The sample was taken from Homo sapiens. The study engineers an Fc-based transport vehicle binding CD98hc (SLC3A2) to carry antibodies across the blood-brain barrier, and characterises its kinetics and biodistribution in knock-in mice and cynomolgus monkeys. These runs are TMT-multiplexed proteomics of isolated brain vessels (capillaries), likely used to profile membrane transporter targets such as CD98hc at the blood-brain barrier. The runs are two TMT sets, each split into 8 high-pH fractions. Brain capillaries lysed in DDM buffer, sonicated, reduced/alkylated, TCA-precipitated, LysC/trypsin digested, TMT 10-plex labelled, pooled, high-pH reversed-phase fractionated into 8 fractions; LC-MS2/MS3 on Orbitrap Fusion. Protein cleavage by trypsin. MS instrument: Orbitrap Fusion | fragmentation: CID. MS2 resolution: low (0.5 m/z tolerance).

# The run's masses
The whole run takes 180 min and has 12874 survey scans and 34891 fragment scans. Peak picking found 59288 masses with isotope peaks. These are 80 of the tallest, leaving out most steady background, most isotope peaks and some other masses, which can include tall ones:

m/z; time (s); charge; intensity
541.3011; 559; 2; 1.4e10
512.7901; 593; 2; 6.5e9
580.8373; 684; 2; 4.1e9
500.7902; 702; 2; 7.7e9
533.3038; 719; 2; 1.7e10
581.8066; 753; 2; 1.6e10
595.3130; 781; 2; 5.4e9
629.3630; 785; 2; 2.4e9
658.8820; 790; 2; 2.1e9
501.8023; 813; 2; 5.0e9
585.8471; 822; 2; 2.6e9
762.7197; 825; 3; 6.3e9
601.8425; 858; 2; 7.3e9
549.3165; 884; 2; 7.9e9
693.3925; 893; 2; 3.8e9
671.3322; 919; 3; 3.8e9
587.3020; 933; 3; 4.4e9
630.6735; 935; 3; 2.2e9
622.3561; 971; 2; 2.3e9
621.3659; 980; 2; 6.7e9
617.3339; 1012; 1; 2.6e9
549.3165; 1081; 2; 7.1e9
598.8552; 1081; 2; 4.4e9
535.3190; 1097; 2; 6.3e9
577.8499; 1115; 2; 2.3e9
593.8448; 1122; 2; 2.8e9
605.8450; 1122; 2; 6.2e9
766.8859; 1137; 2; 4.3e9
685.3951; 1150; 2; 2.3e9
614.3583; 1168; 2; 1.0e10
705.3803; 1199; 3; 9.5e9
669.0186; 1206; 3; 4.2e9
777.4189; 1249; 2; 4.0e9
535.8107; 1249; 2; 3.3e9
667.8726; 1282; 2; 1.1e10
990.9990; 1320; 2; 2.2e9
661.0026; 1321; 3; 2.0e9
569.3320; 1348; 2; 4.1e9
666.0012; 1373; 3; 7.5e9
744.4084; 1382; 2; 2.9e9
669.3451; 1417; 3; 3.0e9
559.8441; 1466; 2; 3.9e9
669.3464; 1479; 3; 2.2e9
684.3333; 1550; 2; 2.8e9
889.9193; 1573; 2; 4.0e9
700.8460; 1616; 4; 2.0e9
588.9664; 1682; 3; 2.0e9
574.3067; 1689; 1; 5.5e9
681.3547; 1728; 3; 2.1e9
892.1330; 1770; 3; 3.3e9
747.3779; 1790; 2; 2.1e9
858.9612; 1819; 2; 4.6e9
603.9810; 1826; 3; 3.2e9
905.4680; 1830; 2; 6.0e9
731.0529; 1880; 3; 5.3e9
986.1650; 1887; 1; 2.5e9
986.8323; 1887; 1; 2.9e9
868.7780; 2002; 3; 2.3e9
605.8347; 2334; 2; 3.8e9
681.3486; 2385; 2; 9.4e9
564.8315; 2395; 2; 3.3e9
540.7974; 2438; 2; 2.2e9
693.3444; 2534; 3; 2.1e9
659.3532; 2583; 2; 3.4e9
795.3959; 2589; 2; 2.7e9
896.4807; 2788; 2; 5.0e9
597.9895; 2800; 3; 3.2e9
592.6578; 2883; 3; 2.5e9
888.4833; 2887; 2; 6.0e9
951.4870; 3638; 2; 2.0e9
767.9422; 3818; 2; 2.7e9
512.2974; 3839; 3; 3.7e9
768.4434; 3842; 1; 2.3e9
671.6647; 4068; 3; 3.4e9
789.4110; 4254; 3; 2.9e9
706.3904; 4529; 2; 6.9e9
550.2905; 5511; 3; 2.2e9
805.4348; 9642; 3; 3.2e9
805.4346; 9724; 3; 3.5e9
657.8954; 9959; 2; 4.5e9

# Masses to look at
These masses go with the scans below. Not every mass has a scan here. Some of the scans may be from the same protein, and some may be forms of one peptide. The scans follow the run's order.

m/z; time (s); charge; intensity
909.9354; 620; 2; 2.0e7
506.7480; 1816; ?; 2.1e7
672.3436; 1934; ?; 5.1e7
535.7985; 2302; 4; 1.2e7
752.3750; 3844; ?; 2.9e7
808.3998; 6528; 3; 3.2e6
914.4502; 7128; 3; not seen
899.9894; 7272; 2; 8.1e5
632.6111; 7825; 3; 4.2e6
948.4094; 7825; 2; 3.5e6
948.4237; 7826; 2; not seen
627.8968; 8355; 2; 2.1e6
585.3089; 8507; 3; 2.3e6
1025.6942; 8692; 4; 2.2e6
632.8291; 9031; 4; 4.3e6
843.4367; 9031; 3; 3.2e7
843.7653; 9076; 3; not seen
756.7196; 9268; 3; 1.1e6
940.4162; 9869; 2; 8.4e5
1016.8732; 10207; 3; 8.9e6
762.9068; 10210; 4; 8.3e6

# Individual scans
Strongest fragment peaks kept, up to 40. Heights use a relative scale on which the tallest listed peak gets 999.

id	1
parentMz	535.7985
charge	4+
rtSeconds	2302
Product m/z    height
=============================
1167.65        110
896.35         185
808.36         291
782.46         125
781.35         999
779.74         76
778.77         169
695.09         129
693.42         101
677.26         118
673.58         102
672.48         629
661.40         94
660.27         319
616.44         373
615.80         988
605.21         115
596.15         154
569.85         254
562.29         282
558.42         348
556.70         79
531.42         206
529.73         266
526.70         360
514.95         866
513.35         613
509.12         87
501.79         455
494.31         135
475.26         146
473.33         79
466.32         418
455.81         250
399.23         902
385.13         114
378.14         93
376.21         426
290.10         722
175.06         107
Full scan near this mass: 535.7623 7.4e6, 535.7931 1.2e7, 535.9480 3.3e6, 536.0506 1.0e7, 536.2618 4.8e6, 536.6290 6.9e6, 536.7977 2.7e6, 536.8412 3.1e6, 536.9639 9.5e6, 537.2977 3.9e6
Proposed peptide: [TMT6plex]-ETAEHLDLAGASSRPK[TMT6plex] (prob. 99%)
Annotated peaks: 615.80 [y10++], 399.23 [b5++], 672.48 [y11++], 513.35 [b7++], 501.79 [y8++], 376.21 [y1], 466.32 [y7++], 558.42 [y9++], 660.27 [b4], 569.85 [b8++], 455.81 [b6++], 494.31 [y12+++], 605.21 [b9++], 661.40 [b4 13C], 473.33 [y2], 556.70 [b14+++]

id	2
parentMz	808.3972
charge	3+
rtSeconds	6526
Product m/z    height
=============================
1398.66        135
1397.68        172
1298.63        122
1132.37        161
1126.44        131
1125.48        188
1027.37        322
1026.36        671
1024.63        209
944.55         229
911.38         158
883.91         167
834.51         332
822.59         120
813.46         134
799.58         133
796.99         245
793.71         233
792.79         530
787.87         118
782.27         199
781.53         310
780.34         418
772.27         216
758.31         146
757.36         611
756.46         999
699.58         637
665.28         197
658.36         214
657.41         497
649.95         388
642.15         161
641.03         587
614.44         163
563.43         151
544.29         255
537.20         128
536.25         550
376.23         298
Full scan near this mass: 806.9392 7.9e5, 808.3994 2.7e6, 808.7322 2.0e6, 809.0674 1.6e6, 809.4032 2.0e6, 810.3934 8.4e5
Proposed peptide: [TMT6plex]-GSGIIVGPDDSAVDMDEC[Carbamidomethyl]K[TMT6plex] (prob. 99%)
Annotated peaks: 756.46 [b6], 1026.36 [y6], 699.58 [b13++], 641.03 [b12-H2O++], 536.25 [y2], 657.41 [b5], 780.34 [y4], 649.95 [b12++], 834.51 [y13++], 1027.37 [y6 13C], 376.23 [y1], 544.29 [b4], 796.99 [y12-H2O++], 944.55 [b17++], 658.36 [b5 13C], 1024.63 [b18++], 665.28 [y3], 1125.48 [y7], 1397.68 [b13], 883.91 [y14++], 614.44 [b11++], 911.38 [y5], 563.43 [y7++], 813.46 [b7], 1126.44 [y7 13C], 537.20 [y2 13C], 1298.63 [b12], 822.59 [b15++]

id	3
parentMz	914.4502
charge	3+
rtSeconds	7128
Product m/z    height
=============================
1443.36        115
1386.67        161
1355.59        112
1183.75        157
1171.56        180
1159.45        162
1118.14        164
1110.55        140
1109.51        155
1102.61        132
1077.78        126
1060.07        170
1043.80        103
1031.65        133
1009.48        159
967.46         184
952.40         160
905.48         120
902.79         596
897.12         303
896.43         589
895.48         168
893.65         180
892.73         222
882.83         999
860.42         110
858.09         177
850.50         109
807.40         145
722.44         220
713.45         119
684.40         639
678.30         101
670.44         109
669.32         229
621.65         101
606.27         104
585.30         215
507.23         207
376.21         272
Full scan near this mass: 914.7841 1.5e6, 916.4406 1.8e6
Proposed peptide: [TMT6plex]-IAELEEEQSQGSTTNSDWMK[TMT6plex] (prob. 99%)
Annotated peaks: 896.43 [b6-H2O], 376.21 [y1], 669.32 [y10-H2O++], 722.44 [b11++], 507.23 [y2], 967.46 [b16++], 1171.56 [b8], 858.09 [b14-H2O++], 895.48 [y5], 1118.14 [b18++], 1386.67 [b10], 1009.48 [y6], 1183.75 [b19++], 807.40 [b13-H2O++], 1110.55 [y7], 905.48 [y14-H2O++], 713.45 [b11-H2O++], 1355.59 [y10], 606.27 [y8++], 1043.80 [y16++], 678.30 [y10++]

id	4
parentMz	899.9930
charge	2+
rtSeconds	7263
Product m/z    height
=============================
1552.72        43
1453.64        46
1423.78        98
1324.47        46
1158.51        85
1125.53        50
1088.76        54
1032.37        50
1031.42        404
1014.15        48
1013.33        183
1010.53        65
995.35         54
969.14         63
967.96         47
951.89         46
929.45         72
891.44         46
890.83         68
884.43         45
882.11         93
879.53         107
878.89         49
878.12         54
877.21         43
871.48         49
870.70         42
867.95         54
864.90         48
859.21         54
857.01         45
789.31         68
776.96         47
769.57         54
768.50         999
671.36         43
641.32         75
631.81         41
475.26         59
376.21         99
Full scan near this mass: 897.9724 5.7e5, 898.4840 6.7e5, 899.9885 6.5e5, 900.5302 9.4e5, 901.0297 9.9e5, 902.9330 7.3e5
Proposed peptide: WIGSETDLEPPVVK[TMT6plex] (prob. 90%)
Annotated peaks: 768.50 [y5], 1031.42 [b9], 1013.33 [b9-H2O], 879.53 [y6-H2O], 376.21 [y1], 1423.78 [b13], 789.31 [b7], 1010.53 [y7], 475.26 [y2], 769.57 [y5 13C], 1125.53 [y8], 1032.37 [b9 13C], 1014.15 [b9-H2O 13C], 1324.47 [b12], 884.43 [b8-H2O], 671.36 [y4]

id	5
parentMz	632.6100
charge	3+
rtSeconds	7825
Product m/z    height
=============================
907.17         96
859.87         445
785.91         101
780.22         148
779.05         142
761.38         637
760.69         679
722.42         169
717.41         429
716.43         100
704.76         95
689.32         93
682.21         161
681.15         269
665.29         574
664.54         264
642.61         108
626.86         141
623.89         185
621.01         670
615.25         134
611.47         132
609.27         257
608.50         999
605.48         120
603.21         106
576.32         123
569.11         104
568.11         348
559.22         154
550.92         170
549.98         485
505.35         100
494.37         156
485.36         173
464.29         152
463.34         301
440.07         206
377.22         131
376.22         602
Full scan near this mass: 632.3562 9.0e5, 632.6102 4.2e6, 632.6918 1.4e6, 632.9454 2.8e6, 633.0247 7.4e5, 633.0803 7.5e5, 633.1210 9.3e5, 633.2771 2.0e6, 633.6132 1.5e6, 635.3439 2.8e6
Proposed peptide: [TMT6plex]-EGYC[Carbamidomethyl]FTEVLQNM[Oxidation]C[Carbamidomethyl] (prob. 85%)
Annotated peaks: 608.50 [b8++], 665.29 [b9++], 549.98 [b7-H2O++ or y4-H2O], 859.87 [b12++], 568.11 [y4], 681.15 [y5], 440.07 [y3], 485.36 [b6-H2O++], 494.37 [b6++], 780.22 [y6], 626.86 [precursor-H2O+++], 569.11 [y4 13C], 785.91 [b11++]

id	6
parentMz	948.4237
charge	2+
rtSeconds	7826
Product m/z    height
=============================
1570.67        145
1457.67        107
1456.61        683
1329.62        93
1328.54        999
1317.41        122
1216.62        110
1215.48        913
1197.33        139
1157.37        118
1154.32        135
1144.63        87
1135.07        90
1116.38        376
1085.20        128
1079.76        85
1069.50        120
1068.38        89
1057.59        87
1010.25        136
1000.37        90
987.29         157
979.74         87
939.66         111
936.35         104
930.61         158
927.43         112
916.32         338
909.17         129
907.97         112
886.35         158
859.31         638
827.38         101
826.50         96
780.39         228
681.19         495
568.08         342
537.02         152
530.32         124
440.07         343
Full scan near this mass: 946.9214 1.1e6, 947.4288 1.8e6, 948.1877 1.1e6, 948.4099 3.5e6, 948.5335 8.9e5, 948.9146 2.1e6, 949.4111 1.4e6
Same neutral mass as scan 5, at another charge and at about the same time. Recurring here: scan 5's y3, y4, y5 and y6.
Proposed peptide: [TMT6plex]-EGYC[Carbamidomethyl]FTEVLQNM[Oxidation]C[Carbamidomethyl] (prob. 90%)
Annotated peaks: 1328.54 [b9], 1215.48 [b8], 1456.61 [b10], 681.19 [y5], 1116.38 [b7], 440.07 [y3], 568.08 [y4], 780.39 [y6], 886.35 [b5], 987.29 [b6], 1570.67 [b11], 1010.25 [y8], 909.17 [y7], 1317.41 [y10], 1157.37 [y9], 1216.62 [b8 13C], 1457.67 [b10 13C], 1329.62 [b9 13C]

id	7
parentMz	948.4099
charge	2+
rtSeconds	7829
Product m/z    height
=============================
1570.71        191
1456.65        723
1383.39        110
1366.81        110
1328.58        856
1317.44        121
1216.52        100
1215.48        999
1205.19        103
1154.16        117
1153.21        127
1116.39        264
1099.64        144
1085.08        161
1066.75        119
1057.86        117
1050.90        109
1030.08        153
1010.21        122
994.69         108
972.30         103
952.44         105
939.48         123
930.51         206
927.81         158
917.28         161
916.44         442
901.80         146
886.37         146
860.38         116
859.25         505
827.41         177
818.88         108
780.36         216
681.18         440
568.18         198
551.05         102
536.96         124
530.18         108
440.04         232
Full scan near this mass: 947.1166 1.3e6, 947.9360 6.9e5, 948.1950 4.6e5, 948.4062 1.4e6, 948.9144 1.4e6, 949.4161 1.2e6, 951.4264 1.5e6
The same neutral mass as scan 5, at another charge and at about the same time. The peaks in common include scan 5's y3, y4, y5 and y6.
Proposed peptide: [TMT6plex]-EGYC[Carbamidomethyl]FTEVLQNM[Oxidation]C[Carbamidomethyl] (prob. 99%)
Annotated peaks: 1215.48 [b8], 1328.58 [b9], 1456.65 [b10], 681.18 [y5], 1116.39 [b7], 440.04 [y3], 780.36 [y6], 568.18 [y4], 1570.71 [b11], 886.37 [b5], 939.48 [precursor-H2O++], 1317.44 [y10], 551.05 [y4-NH3], 1216.52 [b8 13C]

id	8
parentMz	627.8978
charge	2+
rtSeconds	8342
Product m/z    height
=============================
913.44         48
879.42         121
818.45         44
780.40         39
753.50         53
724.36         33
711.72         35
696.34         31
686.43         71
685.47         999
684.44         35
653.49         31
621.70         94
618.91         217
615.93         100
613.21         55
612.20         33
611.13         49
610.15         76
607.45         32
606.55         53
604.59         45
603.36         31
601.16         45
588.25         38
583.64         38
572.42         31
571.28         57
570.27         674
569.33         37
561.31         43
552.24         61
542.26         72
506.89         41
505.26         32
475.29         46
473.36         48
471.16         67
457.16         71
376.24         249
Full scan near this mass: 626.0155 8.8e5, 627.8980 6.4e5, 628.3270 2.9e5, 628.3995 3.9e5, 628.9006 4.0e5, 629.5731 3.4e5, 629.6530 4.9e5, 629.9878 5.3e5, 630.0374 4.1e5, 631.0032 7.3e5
Proposed peptide: LEVDIPLVK[TMT6plex] (prob. 99%)
Annotated peaks: 685.47 [y4], 570.27 [b5], 376.24 [y1], 618.91 [precursor-H2O++], 879.42 [b8], 542.26 [a5], 457.16 [b4], 686.43 [y4 13C], 552.24 [b5-H2O], 571.28 [b5 13C], 475.29 [y2], 780.40 [b7]

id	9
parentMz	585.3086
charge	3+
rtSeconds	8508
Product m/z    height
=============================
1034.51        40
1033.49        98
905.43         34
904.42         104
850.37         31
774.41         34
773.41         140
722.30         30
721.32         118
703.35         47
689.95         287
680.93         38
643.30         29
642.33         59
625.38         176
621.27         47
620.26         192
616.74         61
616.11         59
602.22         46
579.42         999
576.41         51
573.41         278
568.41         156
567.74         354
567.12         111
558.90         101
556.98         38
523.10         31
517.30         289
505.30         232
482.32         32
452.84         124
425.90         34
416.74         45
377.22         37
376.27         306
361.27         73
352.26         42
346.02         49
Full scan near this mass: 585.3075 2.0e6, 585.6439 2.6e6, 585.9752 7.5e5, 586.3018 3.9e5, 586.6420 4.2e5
Proposed peptide: [TMT6plex]-GLLEMMETDEK[TMT6plex] (prob. 99%)
Annotated peaks: 579.42 [precursor-H2O+++], 567.74 [b8++], 376.27 [y1], 517.30 [b7++], 689.95 [b10++], 505.30 [y2], 620.26 [y3], 625.38 [b9++], 773.41 [b5], 452.84 [b6++], 721.32 [y4], 904.42 [b6], 558.90 [b8-H2O++], 1033.49 [b7], 361.27 [y4++], 642.33 [b4], 703.35 [y4-H2O], 602.22 [y3-H2O], 416.74 [y5-H2O++], 1034.51 [b7 13C], 680.93 [b10-H2O++], 556.98 [y7++], 377.22 [y1 13C], 774.41 [b5 13C], 425.90 [y5++], 905.43 [b6 13C], 482.32 [y6-H2O++], 850.37 [y5], 722.30 [y4 13C], 643.30 [b4 13C]

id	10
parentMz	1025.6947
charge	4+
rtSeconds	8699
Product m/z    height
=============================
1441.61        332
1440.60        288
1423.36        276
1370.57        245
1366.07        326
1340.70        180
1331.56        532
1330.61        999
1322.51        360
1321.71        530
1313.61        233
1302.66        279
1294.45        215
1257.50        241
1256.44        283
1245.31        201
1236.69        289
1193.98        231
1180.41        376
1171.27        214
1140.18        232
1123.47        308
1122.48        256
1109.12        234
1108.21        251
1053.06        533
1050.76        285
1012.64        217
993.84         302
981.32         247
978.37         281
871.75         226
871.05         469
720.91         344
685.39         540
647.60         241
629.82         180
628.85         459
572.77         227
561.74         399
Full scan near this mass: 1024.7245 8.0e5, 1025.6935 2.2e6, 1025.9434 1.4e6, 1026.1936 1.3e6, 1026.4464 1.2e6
Proposed peptide: [TMT6plex]-C[Carbamidomethyl]EC[Carbamidomethyl]PFGYILAGNEC[Carbamidomethyl]VDTDEC[Carbamidomethyl]SVGNPC[Carbamidomethyl]GNGTC[Carbamidomethyl]K[TMT6plex] via the M+1 peak (prob. 40%) / [TMT6plex]-C[Carbamidomethyl]EC[Carbamidomethyl]PFGYILAGNEC[Carbamidomethyl]VDTDEC[Carbamidomethyl]SVGN[Deamidated]PC[Carbamidomethyl]GNGTC[Carbamidomethyl]K[TMT6plex] (prob. 10%) / [TMT6plex]-C[Carbamidomethyl]EC[Carbamidomethyl]PFGYILAGNEC[Carbamidomethyl]VDTDEC[Carbamidomethyl]SVGNPC[Carbamidomethyl]GN[Deamidated]GTC[Carbamidomethyl]K[TMT6plex] (prob. 5%)
Annotated peaks under the best match: 871.05 [b13++], 561.74 [y8++], 1180.41 [y19++], 1236.69 [y9], 1440.60 [b10], 1050.76 [y17++], 1256.44 [b8], 1122.48 [y8], 1257.50 [b8 13C]

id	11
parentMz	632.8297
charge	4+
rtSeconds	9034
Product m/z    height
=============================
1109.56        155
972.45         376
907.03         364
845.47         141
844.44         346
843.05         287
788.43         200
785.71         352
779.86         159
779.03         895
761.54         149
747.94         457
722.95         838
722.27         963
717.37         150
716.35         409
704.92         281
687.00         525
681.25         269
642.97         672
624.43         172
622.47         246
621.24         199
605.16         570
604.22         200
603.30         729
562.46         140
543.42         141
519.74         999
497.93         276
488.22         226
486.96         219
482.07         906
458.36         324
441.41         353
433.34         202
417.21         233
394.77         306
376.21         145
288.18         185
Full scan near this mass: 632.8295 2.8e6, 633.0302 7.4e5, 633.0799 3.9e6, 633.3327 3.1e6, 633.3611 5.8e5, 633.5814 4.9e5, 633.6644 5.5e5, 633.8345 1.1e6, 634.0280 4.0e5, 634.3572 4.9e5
Proposed peptide: [TMT6plex]-HQADIASYQEAIQQLDAELR (prob. 99%)
Annotated peaks: 722.27 [b11++], 779.03 [b12++], 603.30 [y5], 687.00 [b10++], 716.35 [y6], 972.45 [y8], 907.03 [b14++], 844.44 [y7], 843.05 [b13++], 681.25 [b4], 622.47 [b9++], 417.21 [y3], 488.22 [y4], 486.96 [y8++], 433.34 [b6++], 604.22 [y5 13C], 288.18 [y2], 717.37 [y6 13C], 543.42 [y9++], 845.47 [y7 13C]

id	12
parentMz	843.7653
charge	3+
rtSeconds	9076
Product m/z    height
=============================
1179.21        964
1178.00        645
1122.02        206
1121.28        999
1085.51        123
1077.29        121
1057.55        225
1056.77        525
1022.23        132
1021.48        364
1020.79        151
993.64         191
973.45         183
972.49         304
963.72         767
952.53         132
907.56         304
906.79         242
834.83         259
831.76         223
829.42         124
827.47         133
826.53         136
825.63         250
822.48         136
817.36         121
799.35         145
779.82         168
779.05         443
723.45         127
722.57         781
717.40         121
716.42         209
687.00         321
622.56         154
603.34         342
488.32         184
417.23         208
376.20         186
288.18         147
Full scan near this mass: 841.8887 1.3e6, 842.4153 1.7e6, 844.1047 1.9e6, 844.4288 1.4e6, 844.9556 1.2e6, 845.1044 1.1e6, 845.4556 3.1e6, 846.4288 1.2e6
Proposed peptide: [TMT6plex]-HQADIASYQ[Deamidated]EAIQQLDAELR (prob. 40%) / [TMT6plex]-HQADIASYQEAIQ[Deamidated]QLDAELR (prob. 15%) / [TMT6plex]-HQ[Deamidated]ADIASYQEAIQQLDAELR (prob. 15%) / [TMT6plex]-HQADIASYQEAIQQLDAELR via the M+1 peak (prob. 10%)
Annotated peaks under the best match: 1121.28 [b18++], 963.72 [b15++], 1178.00 [b19++], 1056.77 [b17++], 1021.48 [b16++], 603.34 [y5], 907.56 [b14++], 972.49 [y8], 716.42 [y6], 417.23 [y3], 488.32 [y4], 973.45 [y8 13C], 288.18 [y2], 952.53 [b7], 1085.51 [y9], 717.40 [y6 13C]

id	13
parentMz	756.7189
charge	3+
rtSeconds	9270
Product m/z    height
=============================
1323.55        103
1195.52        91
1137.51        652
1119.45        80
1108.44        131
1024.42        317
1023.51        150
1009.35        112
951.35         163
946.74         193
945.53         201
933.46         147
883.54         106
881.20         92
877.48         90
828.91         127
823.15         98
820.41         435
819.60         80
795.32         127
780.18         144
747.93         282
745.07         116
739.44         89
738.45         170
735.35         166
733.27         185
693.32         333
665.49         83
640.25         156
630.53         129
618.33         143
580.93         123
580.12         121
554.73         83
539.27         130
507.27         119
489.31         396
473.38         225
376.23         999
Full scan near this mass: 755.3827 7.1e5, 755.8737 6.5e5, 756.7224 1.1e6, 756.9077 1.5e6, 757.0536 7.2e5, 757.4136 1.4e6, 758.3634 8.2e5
Proposed peptide: NQPDYYEVVSQPIDLMK[TMT6plex] (prob. 99%)
Annotated peaks: 376.23 [y1], 489.31 [y2-H2O], 473.38 [y6++], 945.53 [y6], 735.35 [y4], 618.33 [b5], 1108.44 [b9], 630.53 [y9++], 580.93 [y8++], 507.27 [y2], 1009.35 [b8], 1323.55 [b11], 1195.52 [b10], 554.73 [b9++]

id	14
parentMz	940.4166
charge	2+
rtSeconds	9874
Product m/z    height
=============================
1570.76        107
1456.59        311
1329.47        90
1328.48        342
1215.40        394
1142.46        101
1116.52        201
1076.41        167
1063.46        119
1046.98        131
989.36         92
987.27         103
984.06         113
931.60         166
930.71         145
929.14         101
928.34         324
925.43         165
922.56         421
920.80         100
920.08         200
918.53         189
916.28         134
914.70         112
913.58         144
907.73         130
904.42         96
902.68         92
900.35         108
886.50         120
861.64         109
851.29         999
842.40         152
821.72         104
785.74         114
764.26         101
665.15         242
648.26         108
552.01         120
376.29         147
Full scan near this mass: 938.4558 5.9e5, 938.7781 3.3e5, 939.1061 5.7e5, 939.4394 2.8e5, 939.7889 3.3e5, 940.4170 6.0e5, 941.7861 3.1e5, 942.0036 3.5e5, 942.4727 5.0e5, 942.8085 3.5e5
Relative to scan 7, the neutral mass is about 15.99 Da lighter. The peaks in common include that scan's b7, b8, b9, b10 and b11. Moved by the same mass: scan 7's y4 to 552.01, y5 to 665.15, y6 to 764.26.
Proposed peptide: [TMT6plex]-EGYC[Carbamidomethyl]FTEVLQNMC[Carbamidomethyl] (prob. 99%)
Annotated peaks: 1215.40 [b8], 1328.48 [b9], 1456.59 [b10], 665.15 [y5], 1116.52 [b7], 931.60 [precursor-H2O++], 552.01 [y4], 1570.76 [b11], 987.27 [b6], 764.26 [y6], 1329.47 [b9 13C]

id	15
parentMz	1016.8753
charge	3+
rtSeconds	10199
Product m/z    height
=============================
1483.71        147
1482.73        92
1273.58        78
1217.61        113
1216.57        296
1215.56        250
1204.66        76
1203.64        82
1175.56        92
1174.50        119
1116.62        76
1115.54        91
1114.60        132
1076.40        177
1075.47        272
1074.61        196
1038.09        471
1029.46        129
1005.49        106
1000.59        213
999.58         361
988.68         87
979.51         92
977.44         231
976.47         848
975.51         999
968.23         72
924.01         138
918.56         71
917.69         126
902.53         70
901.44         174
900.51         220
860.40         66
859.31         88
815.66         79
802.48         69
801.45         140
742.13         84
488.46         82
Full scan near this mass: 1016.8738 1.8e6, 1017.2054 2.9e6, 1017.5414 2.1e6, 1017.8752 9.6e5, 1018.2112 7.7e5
Proposed peptide: [TMT6plex]-ETELVVVDTPGIFDTEVPNAETSK[TMT6plex] (prob. 90%)
Annotated peaks: 975.51 [y7], 999.58 [b7], 1075.47 [y18++], 1215.56 [b9], 900.51 [b6], 1000.59 [b7 13C], 1074.61 [y8], 801.45 [b5], 1114.60 [b8], 917.69 [y15++], 1174.50 [y20++], 1482.73 [b12], 1115.54 [b8 13C], 742.13 [b12++], 1203.64 [y9], 488.46 [y7++], 815.66 [b13++], 1204.66 [y9 13C], 968.23 [y16++], 802.48 [b5 13C]

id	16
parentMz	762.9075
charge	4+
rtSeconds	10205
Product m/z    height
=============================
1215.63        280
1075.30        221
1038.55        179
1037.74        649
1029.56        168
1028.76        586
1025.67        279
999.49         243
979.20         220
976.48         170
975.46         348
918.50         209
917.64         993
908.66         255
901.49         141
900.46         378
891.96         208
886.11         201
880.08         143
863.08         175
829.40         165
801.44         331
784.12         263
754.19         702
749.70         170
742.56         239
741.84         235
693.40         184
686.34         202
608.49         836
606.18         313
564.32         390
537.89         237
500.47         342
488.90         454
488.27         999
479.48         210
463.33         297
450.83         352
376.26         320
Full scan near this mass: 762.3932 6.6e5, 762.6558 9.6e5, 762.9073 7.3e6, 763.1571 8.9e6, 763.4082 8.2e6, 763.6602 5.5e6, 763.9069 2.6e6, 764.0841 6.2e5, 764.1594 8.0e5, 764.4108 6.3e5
Same neutral mass as scan 15, in a different charge state and at about the same time. Shared peaks include scan 15's b6, b7, b9, b12++, y7, y7++, y15++ and y18++.
Proposed peptide: [TMT6plex]-ETELVVVDTPGIFDTEVPNAETSK[TMT6plex] (prob. 90%)
Annotated peaks: 488.27 [y7++], 917.64 [y15++], 608.49 [b9++], 1037.74 [b17++], 1028.76 [b17-H2O++], 564.32 [y3], 900.46 [b6], 975.46 [y7], 801.44 [b5], 376.26 [y1], 463.33 [y2], 1215.63 [b9], 1025.67 [y17++], 784.12 [y12++], 908.66 [y15-H2O++], 999.49 [b7], 537.89 [y8++], 741.84 [b12++], 1075.30 [y18++], 979.20 [b16-H2O++], 693.40 [y4], 976.48 [y7 13C], 901.49 [b6 13C]

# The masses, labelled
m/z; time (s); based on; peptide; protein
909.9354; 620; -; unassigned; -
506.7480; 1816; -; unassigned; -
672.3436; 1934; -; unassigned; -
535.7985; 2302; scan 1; [TMT6plex]-ETAEHLDLAGASSRPK[TMT6plex]; PPFIBP1
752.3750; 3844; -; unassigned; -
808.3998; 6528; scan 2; [TMT6plex]-GSGIIVGPDDSAVDMDEC[Carbamidomethyl]K[TMT6plex]; FBN1
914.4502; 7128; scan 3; [TMT6plex]-IAELEEEQSQGSTTNSDWMK[TMT6plex]; MAP1B
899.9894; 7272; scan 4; WIGSETDLEPPVVK[TMT6plex]; PPP1R12A
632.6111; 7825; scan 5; [TMT6plex]-EGYC[Carbamidomethyl]FTEVLQNM[Oxidation]C[Carbamidomethyl]; FBN1
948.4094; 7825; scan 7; [TMT6plex]-EGYC[Carbamidomethyl]FTEVLQNM[Oxidation]C[Carbamidomethyl]; FBN1
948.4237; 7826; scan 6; [TMT6plex]-EGYC[Carbamidomethyl]FTEVLQNM[Oxidation]C[Carbamidomethyl]; FBN1
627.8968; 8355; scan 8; LEVDIPLVK[TMT6plex]; EIF4G2
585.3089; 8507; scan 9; [TMT6plex]-GLLEMMETDEK[TMT6plex]; PPFIBP1
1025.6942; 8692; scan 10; [TMT6plex]-C[Carbamidomethyl]EC[Carbamidomethyl]PFGYILAGNEC[Carbamidomethyl]VDTDEC[Carbamidomethyl]SVGNPC[Carbamidomethyl]GNGTC[Carbamidomethyl]K[TMT6plex] via the M+1 peak (only a guess); FBN1, if the peptide is right
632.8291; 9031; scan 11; [TMT6plex]-HQADIASYQEAIQQLDAELR; NEFH
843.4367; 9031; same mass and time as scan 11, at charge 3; [TMT6plex]-HQADIASYQEAIQQLDAELR; NEFH
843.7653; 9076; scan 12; [TMT6plex]-HQADIASYQ[Deamidated]EAIQQLDAELR (only a guess); NEFH, if the peptide is right
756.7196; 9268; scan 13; NQPDYYEVVSQPIDLMK[TMT6plex]; PBRM1
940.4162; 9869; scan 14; [TMT6plex]-EGYC[Carbamidomethyl]FTEVLQNMC[Carbamidomethyl]; FBN1
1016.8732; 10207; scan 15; [TMT6plex]-ETELVVVDTPGIFDTEVPNAETSK[TMT6plex]; GIMAP4
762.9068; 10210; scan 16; [TMT6plex]-ETELVVVDTPGIFDTEVPNAETSK[TMT6plex]; GIMAP4

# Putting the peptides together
- Scans 1 and 9: 2 peptides of Liprin-beta-1 (PPFIBP1, Q86W92). These scans cover residues 57-67 and 550-565 of its 1011 residues.
- Scans 2, 5, 6, 7 and 14: 2 peptides of Fibrillin-1 (FBN1, P35555). These scans cover residues 2114-2132 and 2336-2348 of its 2871 residues. Scan 10 may belong here too.